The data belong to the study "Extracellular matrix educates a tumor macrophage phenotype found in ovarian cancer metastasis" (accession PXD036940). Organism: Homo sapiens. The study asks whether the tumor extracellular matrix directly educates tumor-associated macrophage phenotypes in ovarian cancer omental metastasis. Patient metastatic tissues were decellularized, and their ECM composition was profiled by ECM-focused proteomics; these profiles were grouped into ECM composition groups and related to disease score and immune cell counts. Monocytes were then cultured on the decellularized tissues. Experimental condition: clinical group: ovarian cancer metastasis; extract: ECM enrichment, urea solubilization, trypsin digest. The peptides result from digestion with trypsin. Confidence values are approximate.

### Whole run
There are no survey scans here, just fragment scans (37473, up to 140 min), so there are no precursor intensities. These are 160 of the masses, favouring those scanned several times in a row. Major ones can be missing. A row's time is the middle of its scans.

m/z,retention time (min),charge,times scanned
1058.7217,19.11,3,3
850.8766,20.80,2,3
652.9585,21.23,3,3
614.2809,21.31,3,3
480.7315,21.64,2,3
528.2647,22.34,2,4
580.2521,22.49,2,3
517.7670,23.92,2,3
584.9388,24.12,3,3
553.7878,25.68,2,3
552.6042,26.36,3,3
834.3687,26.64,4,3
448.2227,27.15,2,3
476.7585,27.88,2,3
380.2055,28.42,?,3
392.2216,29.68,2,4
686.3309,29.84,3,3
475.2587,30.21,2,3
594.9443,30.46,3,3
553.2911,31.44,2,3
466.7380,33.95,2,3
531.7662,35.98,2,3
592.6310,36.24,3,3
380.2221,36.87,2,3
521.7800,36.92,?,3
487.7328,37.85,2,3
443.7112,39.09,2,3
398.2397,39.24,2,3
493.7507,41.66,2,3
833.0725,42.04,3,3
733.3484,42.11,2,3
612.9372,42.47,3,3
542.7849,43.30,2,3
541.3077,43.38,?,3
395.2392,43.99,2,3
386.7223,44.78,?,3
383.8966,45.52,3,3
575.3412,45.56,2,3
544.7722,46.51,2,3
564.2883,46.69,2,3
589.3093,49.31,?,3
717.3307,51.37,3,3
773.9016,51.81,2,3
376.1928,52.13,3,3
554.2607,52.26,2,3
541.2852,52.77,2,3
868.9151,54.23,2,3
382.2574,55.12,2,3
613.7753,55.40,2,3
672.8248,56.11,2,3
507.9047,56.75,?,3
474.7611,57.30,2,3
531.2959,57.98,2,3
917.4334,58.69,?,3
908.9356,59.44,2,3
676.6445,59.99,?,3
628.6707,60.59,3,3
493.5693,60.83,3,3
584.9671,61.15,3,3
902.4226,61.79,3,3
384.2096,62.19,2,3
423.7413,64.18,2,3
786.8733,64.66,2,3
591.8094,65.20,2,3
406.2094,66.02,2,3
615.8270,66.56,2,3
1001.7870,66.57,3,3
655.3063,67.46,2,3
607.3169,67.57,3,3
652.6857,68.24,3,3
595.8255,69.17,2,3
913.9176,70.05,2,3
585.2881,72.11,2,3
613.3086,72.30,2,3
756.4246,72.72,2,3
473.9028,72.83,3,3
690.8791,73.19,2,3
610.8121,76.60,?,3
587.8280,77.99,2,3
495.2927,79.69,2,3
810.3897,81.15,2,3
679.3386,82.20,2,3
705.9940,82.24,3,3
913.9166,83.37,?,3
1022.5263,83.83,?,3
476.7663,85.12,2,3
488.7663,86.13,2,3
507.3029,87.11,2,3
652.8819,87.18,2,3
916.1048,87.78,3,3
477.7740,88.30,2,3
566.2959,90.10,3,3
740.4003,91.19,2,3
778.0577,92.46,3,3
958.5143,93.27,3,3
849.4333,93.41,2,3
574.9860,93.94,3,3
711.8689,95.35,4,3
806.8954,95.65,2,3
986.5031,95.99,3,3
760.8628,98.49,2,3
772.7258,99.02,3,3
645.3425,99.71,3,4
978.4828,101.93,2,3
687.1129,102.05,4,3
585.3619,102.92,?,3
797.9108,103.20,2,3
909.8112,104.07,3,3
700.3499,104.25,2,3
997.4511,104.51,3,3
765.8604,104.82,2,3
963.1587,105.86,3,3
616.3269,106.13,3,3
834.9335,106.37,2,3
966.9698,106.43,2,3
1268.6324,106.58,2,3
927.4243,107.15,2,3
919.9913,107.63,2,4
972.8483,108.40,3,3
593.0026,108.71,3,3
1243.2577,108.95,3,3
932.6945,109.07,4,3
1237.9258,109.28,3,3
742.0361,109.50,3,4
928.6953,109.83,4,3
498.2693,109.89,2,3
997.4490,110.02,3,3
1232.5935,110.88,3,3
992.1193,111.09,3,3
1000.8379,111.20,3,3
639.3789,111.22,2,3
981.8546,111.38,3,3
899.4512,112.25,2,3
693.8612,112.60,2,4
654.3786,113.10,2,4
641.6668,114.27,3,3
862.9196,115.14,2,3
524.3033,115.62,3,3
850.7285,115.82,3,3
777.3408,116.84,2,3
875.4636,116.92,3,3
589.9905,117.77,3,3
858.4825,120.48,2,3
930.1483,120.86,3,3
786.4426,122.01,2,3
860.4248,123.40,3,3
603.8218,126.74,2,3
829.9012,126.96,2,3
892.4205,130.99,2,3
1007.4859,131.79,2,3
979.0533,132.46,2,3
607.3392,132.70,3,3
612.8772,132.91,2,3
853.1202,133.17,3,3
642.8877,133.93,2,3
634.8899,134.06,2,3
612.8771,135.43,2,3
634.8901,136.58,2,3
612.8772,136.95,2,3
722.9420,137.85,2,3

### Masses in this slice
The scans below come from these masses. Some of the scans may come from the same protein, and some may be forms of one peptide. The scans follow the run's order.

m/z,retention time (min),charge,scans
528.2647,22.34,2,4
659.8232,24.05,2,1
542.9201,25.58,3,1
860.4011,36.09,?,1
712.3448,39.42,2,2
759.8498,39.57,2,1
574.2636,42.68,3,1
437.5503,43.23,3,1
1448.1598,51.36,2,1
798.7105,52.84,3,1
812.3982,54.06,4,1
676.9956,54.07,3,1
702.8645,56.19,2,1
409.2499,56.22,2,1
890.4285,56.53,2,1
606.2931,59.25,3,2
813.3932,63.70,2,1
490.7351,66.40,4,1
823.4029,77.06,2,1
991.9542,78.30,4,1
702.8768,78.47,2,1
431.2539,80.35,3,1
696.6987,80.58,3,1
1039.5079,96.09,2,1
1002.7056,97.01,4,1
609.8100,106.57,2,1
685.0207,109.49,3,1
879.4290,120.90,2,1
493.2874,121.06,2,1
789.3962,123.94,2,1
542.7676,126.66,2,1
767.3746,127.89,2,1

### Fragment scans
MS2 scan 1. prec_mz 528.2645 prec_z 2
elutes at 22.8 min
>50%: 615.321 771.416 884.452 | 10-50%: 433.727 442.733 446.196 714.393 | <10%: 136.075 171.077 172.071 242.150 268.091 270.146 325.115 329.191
What each peak is: nothing assigned
Proposed peptide: no peptide assigned

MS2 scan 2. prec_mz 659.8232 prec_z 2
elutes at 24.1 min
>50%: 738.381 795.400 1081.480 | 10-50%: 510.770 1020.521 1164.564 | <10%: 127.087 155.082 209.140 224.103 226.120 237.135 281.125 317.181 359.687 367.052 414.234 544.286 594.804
What each peak is:
m/z 414.234: y_4
m/z 738.381: y_8
m/z 795.400: y_9
m/z 1020.521: y_11
m/z 1164.564: y_13
m/z 155.082: b_2
m/z 224.103: b_3-H2O
m/z 281.125: b_4-H2O
m/z 127.087: a_2
m/z 226.120: internal PQ
Proposed peptide: GPSGPQGP[Oxidation]GGPP[Oxidation]GPK (very low, 20%); else GPSGPQGP[Oxidation]GGPPGP[Oxidation]K (very low, 15%)
Too few site-determining ions to place the modification firmly.
From: Collagen alpha-1(I) chain (COL1A1, P02452), if the peptide is right

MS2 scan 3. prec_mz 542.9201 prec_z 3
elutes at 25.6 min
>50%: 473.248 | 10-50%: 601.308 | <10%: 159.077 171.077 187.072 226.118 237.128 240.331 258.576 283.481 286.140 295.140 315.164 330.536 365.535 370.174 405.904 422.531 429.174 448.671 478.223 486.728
What each peak is:
m/z 473.248: y_4
m/z 237.128: y_4++
m/z 601.308: y_6
m/z 486.728: y_10++
m/z 187.072: b_2
m/z 286.140: b_3
m/z 478.223: y_10-NH3++
m/z 159.077: a_2
m/z 171.077: internal P[Oxidation]G
m/z 226.118: internal GPA
m/z 370.174: internal AP[Oxidation]GQ
m/z 429.174: internal P[Oxidation]GSNG
Proposed peptide: GEVGPAGSP[Oxidation]GSNGAP[Oxidation]GQR (very low, 35%)
From: Collagen alpha-1(III) chain (COL3A1, P02461), if the peptide is right

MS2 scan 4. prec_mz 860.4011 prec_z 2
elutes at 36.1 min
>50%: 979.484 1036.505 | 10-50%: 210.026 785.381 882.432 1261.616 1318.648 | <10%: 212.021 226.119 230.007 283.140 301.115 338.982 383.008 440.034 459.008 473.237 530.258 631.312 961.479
What each peak is:
m/z 473.237: y_5
m/z 530.258: y_6
m/z 631.312: y_7
m/z 785.381: y_9
m/z 882.432: y_10
m/z 979.484: y_11
m/z 1036.505: y_12
m/z 1261.616: y_14
m/z 1318.648: y_15
m/z 301.115: b_3
m/z 961.479: y_11-H2O
m/z 226.119: internal PQ
m/z 283.140: internal GPQ
Proposed peptide: NGETGPQGPPGPTGPGGDK (high, 99%)
From: Collagen alpha-1(III) chain (COL3A1, P02461)

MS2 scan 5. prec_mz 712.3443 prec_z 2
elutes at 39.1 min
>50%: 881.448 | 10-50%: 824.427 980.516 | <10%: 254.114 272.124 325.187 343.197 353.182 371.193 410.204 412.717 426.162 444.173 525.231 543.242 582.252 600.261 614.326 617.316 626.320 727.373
What each peak is:
m/z 614.326: y_6
m/z 727.373: y_7
m/z 824.427: y_8
m/z 412.717: y_8++
m/z 881.448: y_9
m/z 980.516: y_10
m/z 626.320: y_13++
m/z 444.173: b_5
m/z 543.242: b_6
m/z 600.261: b_7
m/z 617.316: y_13-H2O++
m/z 426.162: b_5-H2O
m/z 525.231: b_6-H2O
m/z 582.252: b_7-H2O
m/z 254.114: internal P[Oxidation]GT-H2O
m/z 272.124: internal P[Oxidation]GT
m/z 371.193: internal P[Oxidation]GTV
Proposed peptide: GDP[Oxidation]GTVGPP[Oxidation]GPVGER (low, 40%)
From: Collagen alpha-2(V) chain (COL5A2, P05997), if the peptide is right

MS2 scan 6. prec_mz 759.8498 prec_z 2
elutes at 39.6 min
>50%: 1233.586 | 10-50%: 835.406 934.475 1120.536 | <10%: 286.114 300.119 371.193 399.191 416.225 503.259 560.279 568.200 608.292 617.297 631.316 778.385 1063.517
What each peak is:
m/z 416.225: y_4
m/z 503.259: y_5
m/z 560.279: y_6
m/z 631.316: y_7
m/z 778.385: y_8
m/z 835.406: y_9
m/z 934.475: y_10
m/z 1063.517: y_11
m/z 1120.536: y_12
m/z 1233.586: y_13
m/z 617.297: y_13++
m/z 286.114: b_3
m/z 608.292: y_13-H2O++
m/z 568.200: b_6-NH3
m/z 300.119: internal P[Oxidation]GE
Proposed peptide: NGNP[Oxidation]GEVGFAGSP[Oxidation]GAR (medium, 75%)
From: Collagen alpha-2(V) chain (COL5A2, P05997), if the peptide is right

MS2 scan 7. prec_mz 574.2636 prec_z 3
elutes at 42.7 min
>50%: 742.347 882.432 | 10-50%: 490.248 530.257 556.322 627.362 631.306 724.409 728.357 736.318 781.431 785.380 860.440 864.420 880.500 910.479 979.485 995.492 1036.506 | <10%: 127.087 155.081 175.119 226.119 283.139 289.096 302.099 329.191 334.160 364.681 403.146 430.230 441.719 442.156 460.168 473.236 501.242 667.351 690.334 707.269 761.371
Against scan 4, the neutral mass is about 0.98 Da heavier. The peaks in common include scan 4's y_5, y_6, y_7, y_9, y_10, y_11 and y_12. Moved by the same mass: that scan's b_3 to 302.099.
What each peak is:
m/z 473.236: y_5
m/z 530.257: y_6
m/z 631.306: y_7
m/z 728.357: y_8
m/z 364.681: y_8++
m/z 785.380: y_9
m/z 882.432: y_10
m/z 441.719: y_10++
m/z 979.485: y_11
m/z 490.248: y_11++
m/z 1036.506: y_12
m/z 302.099: b_3
m/z 403.146: b_4
m/z 460.168: b_5
m/z 864.420: y_10-H2O
m/z 442.156: b_5-H2O
m/z 127.087: internal GP-CO
m/z 155.081: internal GP
m/z 226.119: internal PQ
m/z 283.139: internal GPQ
Proposed peptide: N[Deamidated]GETGPQGPPGPTGPGGDK (fairly high, 90%)
From: Collagen alpha-1(III) chain (COL3A1, P02461)

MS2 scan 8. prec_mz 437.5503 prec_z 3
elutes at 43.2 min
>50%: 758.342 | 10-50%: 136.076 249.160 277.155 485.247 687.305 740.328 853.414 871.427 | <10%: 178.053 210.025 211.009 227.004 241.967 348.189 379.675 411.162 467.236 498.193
What each peak is:
m/z 348.189: y_3
m/z 485.247: y_4
m/z 687.305: y_6
m/z 758.342: y_7
m/z 379.675: y_7++
m/z 871.427: y_8
m/z 277.155: b_2
m/z 467.236: y_4-H2O
m/z 740.328: y_7-H2O
m/z 853.414: y_8-H2O
m/z 249.160: a_2
m/z 411.162: internal ASN[Deamidated]H
m/z 136.076: Imm-Y
Proposed peptide: YLYLASN[Deamidated]HSNK (fairly high, 95%)
From: Amine oxidase [copper-containing] 3 (AOC3, Q16853)

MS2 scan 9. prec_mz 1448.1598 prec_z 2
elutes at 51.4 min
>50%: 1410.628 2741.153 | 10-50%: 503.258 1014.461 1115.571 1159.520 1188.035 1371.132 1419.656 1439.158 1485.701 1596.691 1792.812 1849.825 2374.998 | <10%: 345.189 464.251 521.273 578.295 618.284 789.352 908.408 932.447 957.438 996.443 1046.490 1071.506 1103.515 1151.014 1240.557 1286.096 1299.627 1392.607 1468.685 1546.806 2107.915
What each peak is:
m/z 345.189: y_3
m/z 503.258: y_5
m/z 618.284: y_6
m/z 789.352: y_8
m/z 957.438: y_10
m/z 1014.461: y_11
m/z 1240.557: y_13
m/z 1410.628: y_15
m/z 1596.691: y_17
m/z 1792.812: y_19
m/z 1849.825: y_20
m/z 2107.915: y_23
m/z 1159.520: y_25++
m/z 1188.035: y_26++
m/z 1286.096: y_28++
m/z 1371.132: y_30++
m/z 1419.656: y_31++
m/z 521.273: b_6
m/z 578.295: b_7
m/z 932.447: b_11
m/z 1046.490: b_12
m/z 1103.515: b_13
m/z 1299.627: b_15
m/z 1485.701: b_17
m/z 996.443: y_11-H2O
m/z 1392.607: y_15-H2O
m/z 1151.014: y_25-NH3++
m/z 1468.685: b_17-NH3
m/z 1439.158: precursor-H2O++
m/z 464.251: internal PP[Oxidation]GPV
Proposed peptide: GPP[Oxidation]GPVGPP[Oxidation]GSNGPVGEP[Oxidation]GPEGPAGNDGTP[Oxidation]GR (medium, 70%)
From: Collagen alpha-2(V) chain (COL5A2, P05997), if the peptide is right

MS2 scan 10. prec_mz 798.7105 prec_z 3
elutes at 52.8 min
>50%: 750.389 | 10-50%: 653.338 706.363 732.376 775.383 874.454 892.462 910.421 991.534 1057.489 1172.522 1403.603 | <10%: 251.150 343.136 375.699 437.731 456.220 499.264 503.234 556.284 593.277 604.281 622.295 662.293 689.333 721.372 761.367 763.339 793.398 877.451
What each peak is:
m/z 499.264: y_4
m/z 556.284: y_5
m/z 653.338: y_6
m/z 750.389: y_7
m/z 375.699: y_7++
m/z 910.421: y_8
m/z 1057.489: y_9
m/z 1172.522: y_10
m/z 1403.603: y_13
m/z 251.150: b_2
m/z 593.277: b_5
m/z 706.363: b_6
m/z 793.398: b_7
m/z 892.462: b_8
m/z 991.534: b_9
m/z 732.376: y_7-H2O
m/z 689.333: b_6-NH3
m/z 775.383: b_7-H2O
m/z 874.454: b_8-H2O
m/z 437.731: b_8-H2O++
m/z 343.136: internal NNN
m/z 456.220: internal NNNI
m/z 503.234: internal PPGHN
m/z 604.281: internal PPGHNT
Proposed peptide: LHNNNISVVGSSDFC[Carbamidomethyl]PPGHNTK (high, 99%)
From: Decorin (DCN, P07585)

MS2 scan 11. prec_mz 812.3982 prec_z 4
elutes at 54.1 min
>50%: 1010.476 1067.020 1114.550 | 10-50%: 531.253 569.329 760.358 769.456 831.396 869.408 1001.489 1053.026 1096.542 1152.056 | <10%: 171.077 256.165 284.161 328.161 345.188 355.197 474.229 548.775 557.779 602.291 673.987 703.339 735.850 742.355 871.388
What each peak is:
m/z 345.188: y_3
m/z 474.229: y_4
m/z 531.253: y_5
m/z 602.291: y_6
m/z 703.339: y_7
m/z 760.358: y_8
m/z 831.396: y_9
m/z 1114.550: y_12
m/z 557.779: y_12++
m/z 871.388: b_10
m/z 735.850: b_16++
m/z 869.408: b_19++
m/z 1010.476: b_22++
m/z 673.987: b_22+++
m/z 1067.020: b_23++
m/z 1152.056: b_25++
m/z 328.161: y_3-NH3
m/z 742.355: y_8-H2O
m/z 1096.542: y_12-H2O
m/z 548.775: y_12-H2O++
m/z 171.077: internal P[Oxidation]G
m/z 284.161: internal GLP[Oxidation]
m/z 355.197: internal P[Oxidation]GLA
Proposed peptide: GESGKP[Oxidation]GANGLSGERGPP[Oxidation]GPQGLP[Oxidation]GLAGTAGEP[Oxidation]GR (very low, 35%)
From: Collagen alpha-1(III) chain (COL3A1, P02461), if the peptide is right

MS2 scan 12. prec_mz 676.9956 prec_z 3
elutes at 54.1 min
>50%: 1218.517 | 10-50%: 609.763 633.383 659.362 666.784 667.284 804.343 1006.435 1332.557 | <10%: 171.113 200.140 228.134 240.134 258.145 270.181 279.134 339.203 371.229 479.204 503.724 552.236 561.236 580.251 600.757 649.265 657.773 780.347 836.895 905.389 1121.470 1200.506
What each peak is:
m/z 479.204: y_4
m/z 580.251: y_5
m/z 667.284: y_6
m/z 804.343: y_7
m/z 905.389: y_8
m/z 1006.435: y_9
m/z 503.724: y_9++
m/z 1121.470: y_10
m/z 561.236: y_10++
m/z 1218.517: y_11
m/z 609.763: y_11++
m/z 1332.557: y_12
m/z 666.784: y_12++
m/z 780.347: y_14++
m/z 836.895: y_15++
m/z 171.113: b_2
m/z 258.145: b_3
m/z 552.236: y_10-H2O++
m/z 1200.506: y_11-H2O
m/z 600.757: y_11-H2O++
m/z 657.773: y_12-H2O++
m/z 240.134: b_3-H2O
m/z 339.203: b_4-H2O
m/z 200.140: internal IN-CO
m/z 228.134: internal IN
m/z 371.229: internal ASVI
Proposed peptide: VASVININPN[Deamidated]TTHSTGSC[Carbamidomethyl]R (high, 99%)
From: Lysosome-associated membrane glycoprotein 2 (LAMP2, P13473)

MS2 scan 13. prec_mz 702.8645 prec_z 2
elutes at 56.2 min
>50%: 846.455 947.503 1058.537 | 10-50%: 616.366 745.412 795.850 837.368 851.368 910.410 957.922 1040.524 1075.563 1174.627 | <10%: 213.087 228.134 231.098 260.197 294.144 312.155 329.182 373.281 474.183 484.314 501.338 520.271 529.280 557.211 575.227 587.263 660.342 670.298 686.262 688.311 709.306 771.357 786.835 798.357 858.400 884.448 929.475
What each peak is:
m/z 260.197: y_2
m/z 373.281: y_3
m/z 501.338: y_4
m/z 616.366: y_5
m/z 745.412: y_6
m/z 846.455: y_7
m/z 947.503: y_8
m/z 1075.563: y_9
m/z 1174.627: y_10
m/z 231.098: b_2
m/z 484.314: y_4-NH3
m/z 1058.537: y_9-NH3
m/z 529.280: y_9-H2O++
m/z 213.087: b_2-H2O
m/z 312.155: b_3-H2O
m/z 771.357: b_7-H2O
m/z 228.134: internal VQ
m/z 329.182: internal TVQ
m/z 474.183: internal TEDQ
Proposed peptide: ETVQTTEDQILK (high, 99%)
From: Vinculin (VCL, P18206)

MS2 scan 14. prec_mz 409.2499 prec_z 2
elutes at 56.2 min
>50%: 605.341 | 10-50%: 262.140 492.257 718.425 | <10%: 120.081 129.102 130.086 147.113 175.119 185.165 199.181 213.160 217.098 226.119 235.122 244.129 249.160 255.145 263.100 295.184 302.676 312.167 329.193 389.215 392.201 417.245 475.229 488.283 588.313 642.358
What each peak is:
m/z 175.119: y_1
m/z 329.193: y_3
m/z 492.257: y_4
m/z 605.341: y_5
m/z 718.425: y_6
m/z 213.160: b_2
m/z 255.145: y_2-NH3
m/z 312.167: y_3-NH3
m/z 475.229: y_4-NH3
m/z 588.313: y_5-NH3
m/z 185.165: a_2
Proposed peptide: VLLYGPR (high, 99%)
From: Ubiquitin carboxyl-terminal hydrolase 14 (USP14, P54578)

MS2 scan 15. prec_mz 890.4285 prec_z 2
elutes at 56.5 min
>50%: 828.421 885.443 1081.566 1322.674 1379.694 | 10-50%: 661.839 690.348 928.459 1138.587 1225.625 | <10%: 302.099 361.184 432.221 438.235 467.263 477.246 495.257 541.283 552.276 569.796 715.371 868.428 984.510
What each peak is:
m/z 361.184: y_3
m/z 432.221: y_4
m/z 715.371: y_7
m/z 828.421: y_8
m/z 885.443: y_9
m/z 984.510: y_10
m/z 1081.566: y_11
m/z 541.283: y_11++
m/z 1138.587: y_12
m/z 569.796: y_12++
m/z 1225.625: y_13
m/z 1322.674: y_14
m/z 661.839: y_14++
m/z 1379.694: y_15
m/z 690.348: y_15++
m/z 302.099: b_3
m/z 438.235: internal PSGPV
m/z 495.257: internal PSGPVG
Proposed peptide: DGEVGPSGPVGP[Oxidation]P[Oxidation]GLAGER (medium, 75%)
From: Collagen alpha-2(V) chain (COL5A2, P05997), if the peptide is right

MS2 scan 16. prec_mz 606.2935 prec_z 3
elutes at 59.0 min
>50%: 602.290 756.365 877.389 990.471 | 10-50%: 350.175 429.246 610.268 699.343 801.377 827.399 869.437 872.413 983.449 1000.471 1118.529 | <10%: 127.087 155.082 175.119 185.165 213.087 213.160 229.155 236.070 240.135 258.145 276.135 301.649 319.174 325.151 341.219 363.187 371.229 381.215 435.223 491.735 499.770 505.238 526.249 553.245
What each peak is:
m/z 175.119: y_1
m/z 319.174: y_3
m/z 505.238: y_5
m/z 602.290: y_6
m/z 301.649: y_6++
m/z 699.343: y_7
m/z 350.175: y_7++
m/z 756.365: y_8
m/z 827.399: y_9
m/z 155.082: b_2
m/z 325.151: b_4
m/z 553.245: b_6
m/z 610.268: b_7
m/z 877.389: b_10
m/z 990.471: b_11
m/z 1118.529: b_13
m/z 127.087: a_2
m/z 240.135: a_3
m/z 381.215: internal PP[Oxidation]GL
Proposed peptide: GPP[Oxidation]GPMGPP[Oxidation]GLAGPPGESGR (medium, 70%)
From: Collagen alpha-1(I) chain (COL1A1, P02452), if the peptide is right

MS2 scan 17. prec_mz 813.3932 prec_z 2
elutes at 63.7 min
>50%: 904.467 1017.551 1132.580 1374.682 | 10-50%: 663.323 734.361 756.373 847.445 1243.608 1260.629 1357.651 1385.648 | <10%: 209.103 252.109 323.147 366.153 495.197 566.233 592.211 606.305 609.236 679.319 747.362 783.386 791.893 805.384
What each peak is:
m/z 606.305: y_5
m/z 663.323: y_6
m/z 734.361: y_7
m/z 847.445: y_8
m/z 904.467: y_9
m/z 1017.551: y_10
m/z 1132.580: y_11
m/z 1260.629: y_12
m/z 1374.682: y_13
m/z 756.373: y_14++
m/z 252.109: b_2
m/z 366.153: b_3
m/z 609.236: b_5
m/z 1243.608: y_12-NH3
m/z 1357.651: y_13-NH3
m/z 747.362: y_14-H2O++
m/z 592.211: b_5-NH3
m/z 495.197: internal HNQD
Proposed peptide: [Carbamyl]-AHNQDLGLAGSC[Carbamidomethyl]LAR (fairly high, 90%)
From: Collagen alpha-2(IV) chain (COL4A2, P08572)

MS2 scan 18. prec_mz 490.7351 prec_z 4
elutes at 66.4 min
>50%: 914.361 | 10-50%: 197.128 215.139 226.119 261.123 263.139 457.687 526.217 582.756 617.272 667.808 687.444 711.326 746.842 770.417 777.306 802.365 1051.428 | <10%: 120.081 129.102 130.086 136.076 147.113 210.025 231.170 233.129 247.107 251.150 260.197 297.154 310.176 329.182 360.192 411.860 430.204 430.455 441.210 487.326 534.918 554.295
What each peak is:
m/z 147.113: y_1
m/z 310.176: y_2
m/z 617.272: y_4
m/z 777.306: y_5
m/z 914.361: y_6
m/z 457.687: y_6++
m/z 1051.428: y_7
m/z 526.217: y_7++
m/z 582.756: y_8++
m/z 667.808: y_10++
m/z 711.326: y_11++
m/z 746.842: y_12++
m/z 430.204: y_14++++
m/z 129.102: y_1-H2O
m/z 130.086: y_1-NH3
m/z 802.365: y_13-NH3++
m/z 215.139: a_2
m/z 226.119: internal PQ
m/z 251.150: internal LH
m/z 297.154: internal PQA
m/z 329.182: internal ASGL
m/z 441.210: internal PQASG
m/z 554.295: internal PQASGL
m/z 120.081: Imm-F
m/z 136.076: Imm-Y
m/z 430.455: y_14++++ iso1
Proposed peptide: ELPQASGLLHHC[Carbamidomethyl]C[Carbamidomethyl]FYK (high, 99%)
From: Amine oxidase [copper-containing] 3 (AOC3, Q16853)

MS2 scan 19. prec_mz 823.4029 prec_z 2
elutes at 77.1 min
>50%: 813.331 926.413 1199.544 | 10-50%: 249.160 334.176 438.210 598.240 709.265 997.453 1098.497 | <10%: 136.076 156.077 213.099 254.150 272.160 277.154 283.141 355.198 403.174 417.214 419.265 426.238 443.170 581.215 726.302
What each peak is:
m/z 156.077: y_1
m/z 213.099: y_2
m/z 438.210: y_4
m/z 598.240: y_5
m/z 726.302: y_6
m/z 813.331: y_7
m/z 926.413: y_8
m/z 997.453: y_9
m/z 1098.497: y_10
m/z 1199.544: y_11
m/z 277.154: b_2
m/z 334.176: b_3
m/z 581.215: y_5-NH3
m/z 709.265: y_6-NH3
m/z 249.160: a_2
m/z 254.150: internal GIT-H2O
m/z 272.160: internal GIT
m/z 283.141: internal PQG
m/z 443.170: internal C[Carbamidomethyl]PQG
m/z 136.076: Imm-Y
Proposed peptide: LYGITTALSQC[Carbamidomethyl]PQGH (high, 99%)
From: Nidogen-1 (NID1, P14543)

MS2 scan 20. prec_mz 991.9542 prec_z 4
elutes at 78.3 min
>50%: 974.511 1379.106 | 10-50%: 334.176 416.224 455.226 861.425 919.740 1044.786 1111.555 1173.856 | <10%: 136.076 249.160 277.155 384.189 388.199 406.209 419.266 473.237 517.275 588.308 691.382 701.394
What each peak is:
m/z 416.224: y_4
m/z 517.275: y_5
m/z 588.308: y_6
m/z 701.394: y_7
m/z 861.425: y_8
m/z 974.511: y_9
m/z 1379.106: y_25++
m/z 919.740: y_25+++
m/z 1044.786: y_28+++
m/z 277.155: b_2
m/z 334.176: b_3
m/z 249.160: a_2
m/z 136.076: Imm-Y
Proposed peptide: LYGITTALSQC[Carbamidomethyl]PQGHNYC[Carbamidomethyl]SVNNGGC[Carbamidomethyl]THLC[Carbamidomethyl]LATPGSR (fairly high, 90%)
From: Nidogen-1 (NID1, P14543)

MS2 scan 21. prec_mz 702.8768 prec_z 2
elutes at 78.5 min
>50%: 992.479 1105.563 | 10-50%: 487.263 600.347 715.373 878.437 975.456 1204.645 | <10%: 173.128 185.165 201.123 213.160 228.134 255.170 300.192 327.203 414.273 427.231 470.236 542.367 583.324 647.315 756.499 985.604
What each peak is:
m/z 487.263: y_4
m/z 600.347: y_5
m/z 715.373: y_6
m/z 878.437: y_7
m/z 992.479: y_8
m/z 1105.563: y_9
m/z 201.123: b_2
m/z 300.192: b_3
m/z 470.236: y_4-NH3
m/z 583.324: y_5-NH3
m/z 975.456: y_8-NH3
m/z 173.128: a_2
m/z 185.165: internal LV-CO
m/z 213.160: internal LV
m/z 228.134: internal IN
m/z 327.203: internal VIN
Proposed peptide: SLVINYDLPTNR (high, 99%)
From: Eukaryotic initiation factor 4A-I (EIF4A1, P60842) (or a close relative)

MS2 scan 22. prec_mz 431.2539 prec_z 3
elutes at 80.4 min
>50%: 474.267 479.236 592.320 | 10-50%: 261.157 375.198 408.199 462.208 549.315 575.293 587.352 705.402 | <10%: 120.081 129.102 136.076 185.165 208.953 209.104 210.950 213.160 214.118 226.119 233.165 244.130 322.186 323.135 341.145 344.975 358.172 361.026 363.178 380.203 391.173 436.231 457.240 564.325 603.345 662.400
What each peak is:
m/z 261.157: y_2
m/z 375.198: y_3
m/z 474.267: y_4
m/z 587.352: y_5
m/z 408.199: b_3
m/z 479.236: b_4
m/z 592.320: b_5
m/z 705.402: b_6
m/z 129.102: y_1-H2O
m/z 244.130: y_2-NH3
m/z 358.172: y_3-NH3
m/z 457.240: y_4-NH3
m/z 391.173: b_3-NH3
m/z 462.208: b_4-NH3
m/z 575.293: b_5-NH3
m/z 564.325: b_10-H2O++
m/z 380.203: a_3
m/z 185.165: internal LV-CO
m/z 209.104: internal HA
m/z 213.160: internal LV
m/z 214.118: internal VN
m/z 322.186: internal LHA
Proposed peptide: [Carbamyl]-NLHALILVNNK (medium, 80%)
From: Decorin (DCN, P07585), if the peptide is right

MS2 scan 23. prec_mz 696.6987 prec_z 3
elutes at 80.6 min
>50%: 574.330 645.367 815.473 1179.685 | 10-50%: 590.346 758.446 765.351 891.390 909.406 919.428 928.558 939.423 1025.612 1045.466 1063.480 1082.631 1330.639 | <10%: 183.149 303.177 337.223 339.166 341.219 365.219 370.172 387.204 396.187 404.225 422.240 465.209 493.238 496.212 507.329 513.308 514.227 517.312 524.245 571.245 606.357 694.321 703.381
What each peak is:
m/z 303.177: y_3
m/z 404.225: y_4
m/z 517.312: y_5
m/z 574.330: y_6
m/z 645.367: y_7
m/z 758.446: y_8
m/z 815.473: y_9
m/z 928.558: y_10
m/z 1025.612: y_11
m/z 513.308: y_11++
m/z 1082.631: y_12
m/z 1179.685: y_13
m/z 590.346: y_13++
m/z 514.227: b_6
m/z 571.245: b_7
m/z 909.406: b_11
m/z 1063.480: b_13
m/z 1330.639: b_16
m/z 496.212: b_6-H2O
m/z 891.390: b_11-H2O
m/z 1045.466: b_13-H2O
m/z 339.166: internal PP[Oxidation]GA
m/z 365.219: internal PGPL
m/z 370.172: internal P[Oxidation]GAQ
m/z 396.187: internal QGPP[Oxidation]
m/z 422.240: internal PGPLG
m/z 493.238: internal PP[Oxidation]GAPG
m/z 524.245: internal P[Oxidation]GAQGP
Proposed peptide: GSP[Oxidation]GAQGPP[Oxidation]GAPGPLGIAGITGAR (medium, 65%)
From: Collagen alpha-1(III) chain (COL3A1, P02461), if the peptide is right

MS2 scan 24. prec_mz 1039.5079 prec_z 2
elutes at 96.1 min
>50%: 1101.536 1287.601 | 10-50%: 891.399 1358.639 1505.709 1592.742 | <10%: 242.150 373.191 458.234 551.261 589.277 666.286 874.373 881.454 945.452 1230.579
What each peak is:
m/z 551.261: y_5
m/z 666.286: y_6
m/z 891.399: y_8
m/z 1101.536: y_10
m/z 1230.579: y_11
m/z 1287.601: y_12
m/z 1358.639: y_13
m/z 1505.709: y_14
m/z 1592.742: y_15
m/z 242.150: b_2
m/z 373.191: b_3
m/z 874.373: y_8-NH3
Proposed peptide: IQMLSFAGEPLPQN[Deamidated]SSMAR (high, 98%)
From: Amine oxidase [copper-containing] 3 (AOC3, Q16853)

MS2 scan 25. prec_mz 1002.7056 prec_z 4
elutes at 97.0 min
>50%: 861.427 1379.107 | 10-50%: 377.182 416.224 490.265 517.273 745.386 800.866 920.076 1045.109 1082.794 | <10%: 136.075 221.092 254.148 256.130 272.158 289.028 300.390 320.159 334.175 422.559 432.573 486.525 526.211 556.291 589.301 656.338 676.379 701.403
What each peak is:
m/z 416.224: y_4
m/z 517.273: y_5
m/z 701.403: y_7
m/z 861.427: y_8
m/z 556.291: y_10++
m/z 800.866: y_15++
m/z 1379.107: y_25++
m/z 320.159: b_2
m/z 377.182: b_3
m/z 490.265: b_4
m/z 745.386: b_7-H2O
m/z 221.092: internal YG
m/z 254.148: internal GIT-H2O
m/z 256.130: internal TPG
m/z 272.158: internal GIT
m/z 334.175: internal YGI
m/z 136.075: Imm-Y
Proposed peptide: [Carbamyl]-LYGITTALSQC[Carbamidomethyl]PQGHNYC[Carbamidomethyl]SVNNGGC[Carbamidomethyl]THLC[Carbamidomethyl]LATPGSR (low, 40%)
From: Nidogen-1 (NID1, P14543), if the peptide is right

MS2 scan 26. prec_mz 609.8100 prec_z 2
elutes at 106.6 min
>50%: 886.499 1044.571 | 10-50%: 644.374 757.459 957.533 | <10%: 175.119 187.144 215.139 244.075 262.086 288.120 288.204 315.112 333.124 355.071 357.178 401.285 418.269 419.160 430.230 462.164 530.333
What each peak is:
m/z 175.119: y_1
m/z 288.204: y_2
m/z 401.285: y_3
m/z 530.333: y_4
m/z 644.374: y_5
m/z 757.459: y_6
m/z 886.499: y_7
m/z 957.533: y_8
m/z 1044.571: y_9
m/z 262.086: b_2
m/z 333.124: b_3
m/z 462.164: b_4
m/z 244.075: b_2-H2O
m/z 315.112: b_3-H2O
m/z 288.120: internal SAE
m/z 357.178: internal EIN
Proposed peptide: [Carbamyl]-MSAEINEIIR (fairly high, 85%)
From: Vinculin (VCL, P18206)

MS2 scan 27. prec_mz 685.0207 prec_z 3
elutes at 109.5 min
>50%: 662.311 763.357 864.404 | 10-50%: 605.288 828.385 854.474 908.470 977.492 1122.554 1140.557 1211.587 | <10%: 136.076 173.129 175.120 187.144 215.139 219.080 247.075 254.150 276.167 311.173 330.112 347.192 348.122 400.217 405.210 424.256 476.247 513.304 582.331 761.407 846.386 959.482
What each peak is:
m/z 175.120: y_1
m/z 276.167: y_2
m/z 405.210: y_3
m/z 476.247: y_4
m/z 605.288: y_5
m/z 662.311: y_6
m/z 763.357: y_7
m/z 864.404: y_8
m/z 977.492: y_9
m/z 1140.557: y_10
m/z 1211.587: y_11
m/z 400.217: b_5
m/z 513.304: b_6
m/z 846.386: y_8-H2O
m/z 959.482: y_9-H2O
m/z 1122.554: y_10-H2O
m/z 254.150: b_3-H2O
m/z 311.173: b_4-H2O
m/z 582.331: b_7-H2O
m/z 187.144: internal LT-CO
m/z 215.139: internal LT
m/z 136.076: Imm-Y
Proposed peptide: ASLGALSLEAYLTTGEAETR (high, 99%)
From: Acetyl-CoA carboxylase 2 (ACACB, O00763)

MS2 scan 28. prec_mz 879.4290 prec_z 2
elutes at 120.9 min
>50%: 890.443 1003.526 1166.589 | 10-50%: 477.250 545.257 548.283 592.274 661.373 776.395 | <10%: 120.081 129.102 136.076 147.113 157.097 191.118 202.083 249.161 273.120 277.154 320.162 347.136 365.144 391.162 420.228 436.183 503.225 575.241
What each peak is:
m/z 147.113: y_1
m/z 420.228: y_3
m/z 477.250: y_4
m/z 548.283: y_5
m/z 661.373: y_6
m/z 776.395: y_7
m/z 890.443: y_8
m/z 1003.526: y_9
m/z 1166.589: y_10
m/z 157.097: b_1
m/z 320.162: b_2
m/z 592.274: b_5
m/z 503.225: b_4-H2O
m/z 575.241: b_5-NH3
m/z 129.102: a_1
m/z 202.083: internal SN
m/z 249.161: internal YL-CO
m/z 273.120: internal SNA
m/z 277.154: internal YL
m/z 347.136: internal YSN-H2O
m/z 365.144: internal YSN
m/z 436.183: internal YSNA
m/z 136.076: Imm-Y
Proposed peptide: [Carbamyl]-LYSNAYLNDLAGC[Carbamidomethyl]IK (fairly high, 90%)
From: Aldehyde dehydrogenase 1A1 (ALDH1A1, P00352)

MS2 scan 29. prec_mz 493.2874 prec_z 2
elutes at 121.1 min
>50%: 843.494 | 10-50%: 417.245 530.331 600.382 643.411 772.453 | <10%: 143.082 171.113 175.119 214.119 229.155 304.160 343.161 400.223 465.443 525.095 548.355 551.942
What each peak is:
m/z 175.119: y_1
m/z 304.160: y_2
m/z 417.245: y_3
m/z 530.331: y_4
m/z 643.411: y_5
m/z 772.453: y_6
m/z 843.494: y_7
m/z 143.082: b_1
m/z 214.119: b_2
m/z 343.161: b_3
m/z 400.223: y_3-NH3
Proposed peptide: [Carbamyl]-VAELLLER (fairly high, 90%)
From: Ankyrin-1 (ANK1, P16157) (or a close relative)

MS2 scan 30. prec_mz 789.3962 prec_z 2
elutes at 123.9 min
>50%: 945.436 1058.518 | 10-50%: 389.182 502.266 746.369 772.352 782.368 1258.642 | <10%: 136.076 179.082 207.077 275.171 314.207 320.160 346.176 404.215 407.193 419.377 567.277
What each peak is:
m/z 275.171: y_3
m/z 404.215: y_4
m/z 567.277: y_5
m/z 782.368: y_7
m/z 945.436: y_8
m/z 1058.518: y_9
m/z 1258.642: y_11
m/z 207.077: b_1
m/z 320.160: b_2
m/z 407.193: b_3
m/z 389.182: b_3-H2O
m/z 502.266: b_4-H2O
m/z 179.082: a_1
m/z 314.207: internal ISL
m/z 136.076: Imm-Y
Proposed peptide: [Carbamyl]-YISLIYTNYEAGK (fairly high, 85%)
From: Glutathione S-transferase P (GSTP1, P09211)

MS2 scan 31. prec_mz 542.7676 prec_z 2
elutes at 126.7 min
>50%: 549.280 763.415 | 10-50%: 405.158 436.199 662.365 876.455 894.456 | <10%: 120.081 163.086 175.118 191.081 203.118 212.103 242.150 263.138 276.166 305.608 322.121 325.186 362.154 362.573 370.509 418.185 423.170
What each peak is:
m/z 175.118: y_1
m/z 276.166: y_2
m/z 436.199: y_3
m/z 549.280: y_4
m/z 662.365: y_5
m/z 763.415: y_6
m/z 894.456: y_7
m/z 191.081: b_1
m/z 322.121: b_2
m/z 423.170: b_3
m/z 418.185: y_3-H2O
m/z 405.158: b_3-H2O
m/z 163.086: a_1
m/z 120.081: Imm-F
Proposed peptide: [Carbamyl]-FMTILC[Carbamidomethyl]TR (fairly high, 85%)
From: Annexin A6 (ANXA6, P08133)

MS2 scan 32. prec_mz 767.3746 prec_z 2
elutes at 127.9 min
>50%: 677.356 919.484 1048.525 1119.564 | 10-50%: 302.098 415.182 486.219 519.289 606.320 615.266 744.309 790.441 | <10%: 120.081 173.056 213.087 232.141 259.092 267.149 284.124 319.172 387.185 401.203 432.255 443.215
What each peak is:
m/z 232.141: y_2
m/z 319.172: y_3
m/z 432.255: y_4
m/z 519.289: y_5
m/z 606.320: y_6
m/z 677.356: y_7
m/z 790.441: y_8
m/z 919.484: y_9
m/z 1048.525: y_10
m/z 1119.564: y_11
m/z 173.056: b_1
m/z 302.098: b_2
m/z 415.182: b_3
m/z 486.219: b_4
m/z 615.266: b_5
m/z 744.309: b_6
m/z 387.185: a_3
m/z 259.092: internal EE
m/z 401.203: internal ELAS
m/z 443.215: internal ELAE
Proposed peptide: [Carbamyl]-EELAEELASSLSGR (fairly high, 90%)
From: Myosin-11 (MYH11, P35749)

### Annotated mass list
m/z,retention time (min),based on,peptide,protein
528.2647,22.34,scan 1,no label,-
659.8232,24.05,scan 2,GPSGPQGP[Oxidation]GGPP[Oxidation]GPK (only a guess),"COL1A1, if the peptide is right"
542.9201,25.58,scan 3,GEVGPAGSP[Oxidation]GSNGAP[Oxidation]GQR (only a guess),"COL3A1, if the peptide is right"
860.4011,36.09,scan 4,NGETGPQGPPGPTGPGGDK,COL3A1
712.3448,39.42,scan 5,GDP[Oxidation]GTVGPP[Oxidation]GPVGER (only a guess),"COL5A2, if the peptide is right"
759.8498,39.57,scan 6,NGNP[Oxidation]GEVGFAGSP[Oxidation]GAR (uncertain),"COL5A2, if the peptide is right"
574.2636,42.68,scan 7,N[Deamidated]GETGPQGPPGPTGPGGDK,COL3A1
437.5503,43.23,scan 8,YLYLASN[Deamidated]HSNK,AOC3
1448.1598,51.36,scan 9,GPP[Oxidation]GPVGPP[Oxidation]GSNGPVGEP[Oxidation]GPEGPAGNDGTP[Oxidation]GR (uncertain),"COL5A2, if the peptide is right"
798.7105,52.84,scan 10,LHNNNISVVGSSDFC[Carbamidomethyl]PPGHNTK,DCN
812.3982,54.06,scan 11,GESGKP[Oxidation]GANGLSGERGPP[Oxidation]GPQGLP[Oxidation]GLAGTAGEP[Oxidation]GR (only a guess),"COL3A1, if the peptide is right"
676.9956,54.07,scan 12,VASVININPN[Deamidated]TTHSTGSC[Carbamidomethyl]R,LAMP2
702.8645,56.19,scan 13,ETVQTTEDQILK,VCL
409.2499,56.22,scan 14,VLLYGPR,USP14
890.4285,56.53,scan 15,DGEVGPSGPVGP[Oxidation]P[Oxidation]GLAGER (uncertain),"COL5A2, if the peptide is right"
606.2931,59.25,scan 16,GPP[Oxidation]GPMGPP[Oxidation]GLAGPPGESGR (uncertain),"COL1A1, if the peptide is right"
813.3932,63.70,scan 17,[Carbamyl]-AHNQDLGLAGSC[Carbamidomethyl]LAR,COL4A2
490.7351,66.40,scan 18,ELPQASGLLHHC[Carbamidomethyl]C[Carbamidomethyl]FYK,AOC3
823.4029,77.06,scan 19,LYGITTALSQC[Carbamidomethyl]PQGH,NID1
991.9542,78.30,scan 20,LYGITTALSQC[Carbamidomethyl]PQGHNYC[Carbamidomethyl]SVNNGGC[Carbamidomethyl]THLC[Carbamidomethyl]LATPGSR,NID1
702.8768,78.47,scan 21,SLVINYDLPTNR,EIF4A1 (or a close relative)
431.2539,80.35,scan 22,[Carbamyl]-NLHALILVNNK (uncertain),"DCN, if the peptide is right"
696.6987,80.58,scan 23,GSP[Oxidation]GAQGPP[Oxidation]GAPGPLGIAGITGAR (uncertain),"COL3A1, if the peptide is right"
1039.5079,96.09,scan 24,IQMLSFAGEPLPQN[Deamidated]SSMAR,AOC3
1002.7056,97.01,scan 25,[Carbamyl]-LYGITTALSQC[Carbamidomethyl]PQGHNYC[Carbamidomethyl]SVNNGGC[Carbamidomethyl]THLC[Carbamidomethyl]LATPGSR (only a guess),"NID1, if the peptide is right"
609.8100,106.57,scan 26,[Carbamyl]-MSAEINEIIR,VCL
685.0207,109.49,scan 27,ASLGALSLEAYLTTGEAETR,ACACB
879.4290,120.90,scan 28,[Carbamyl]-LYSNAYLNDLAGC[Carbamidomethyl]IK,ALDH1A1
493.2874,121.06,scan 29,[Carbamyl]-VAELLLER,ANK1 (or a close relative)
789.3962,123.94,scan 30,[Carbamyl]-YISLIYTNYEAGK,GSTP1
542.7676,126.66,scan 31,[Carbamyl]-FMTILC[Carbamidomethyl]TR,ANXA6
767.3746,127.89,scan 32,[Carbamyl]-EELAEELASSLSGR,MYH11

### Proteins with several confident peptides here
- Scans 8, 18 and 24: 3 peptides of Amine oxidase [copper-containing] 3 (AOC3, Q16853). These scans cover residues 187-202, 586-596 and 605-623 of its 763 residues.
- Scans 13 and 26: 2 peptides of Vinculin (VCL, P18206). These scans cover residues 60-71 and 237-246 of its 1134 residues.
- Scans 19 and 20: 2 peptides of Nidogen-1 (NID1, P14543). These scans cover residues 1195-1230 of its 1247 residues. Scan 25 may belong here too.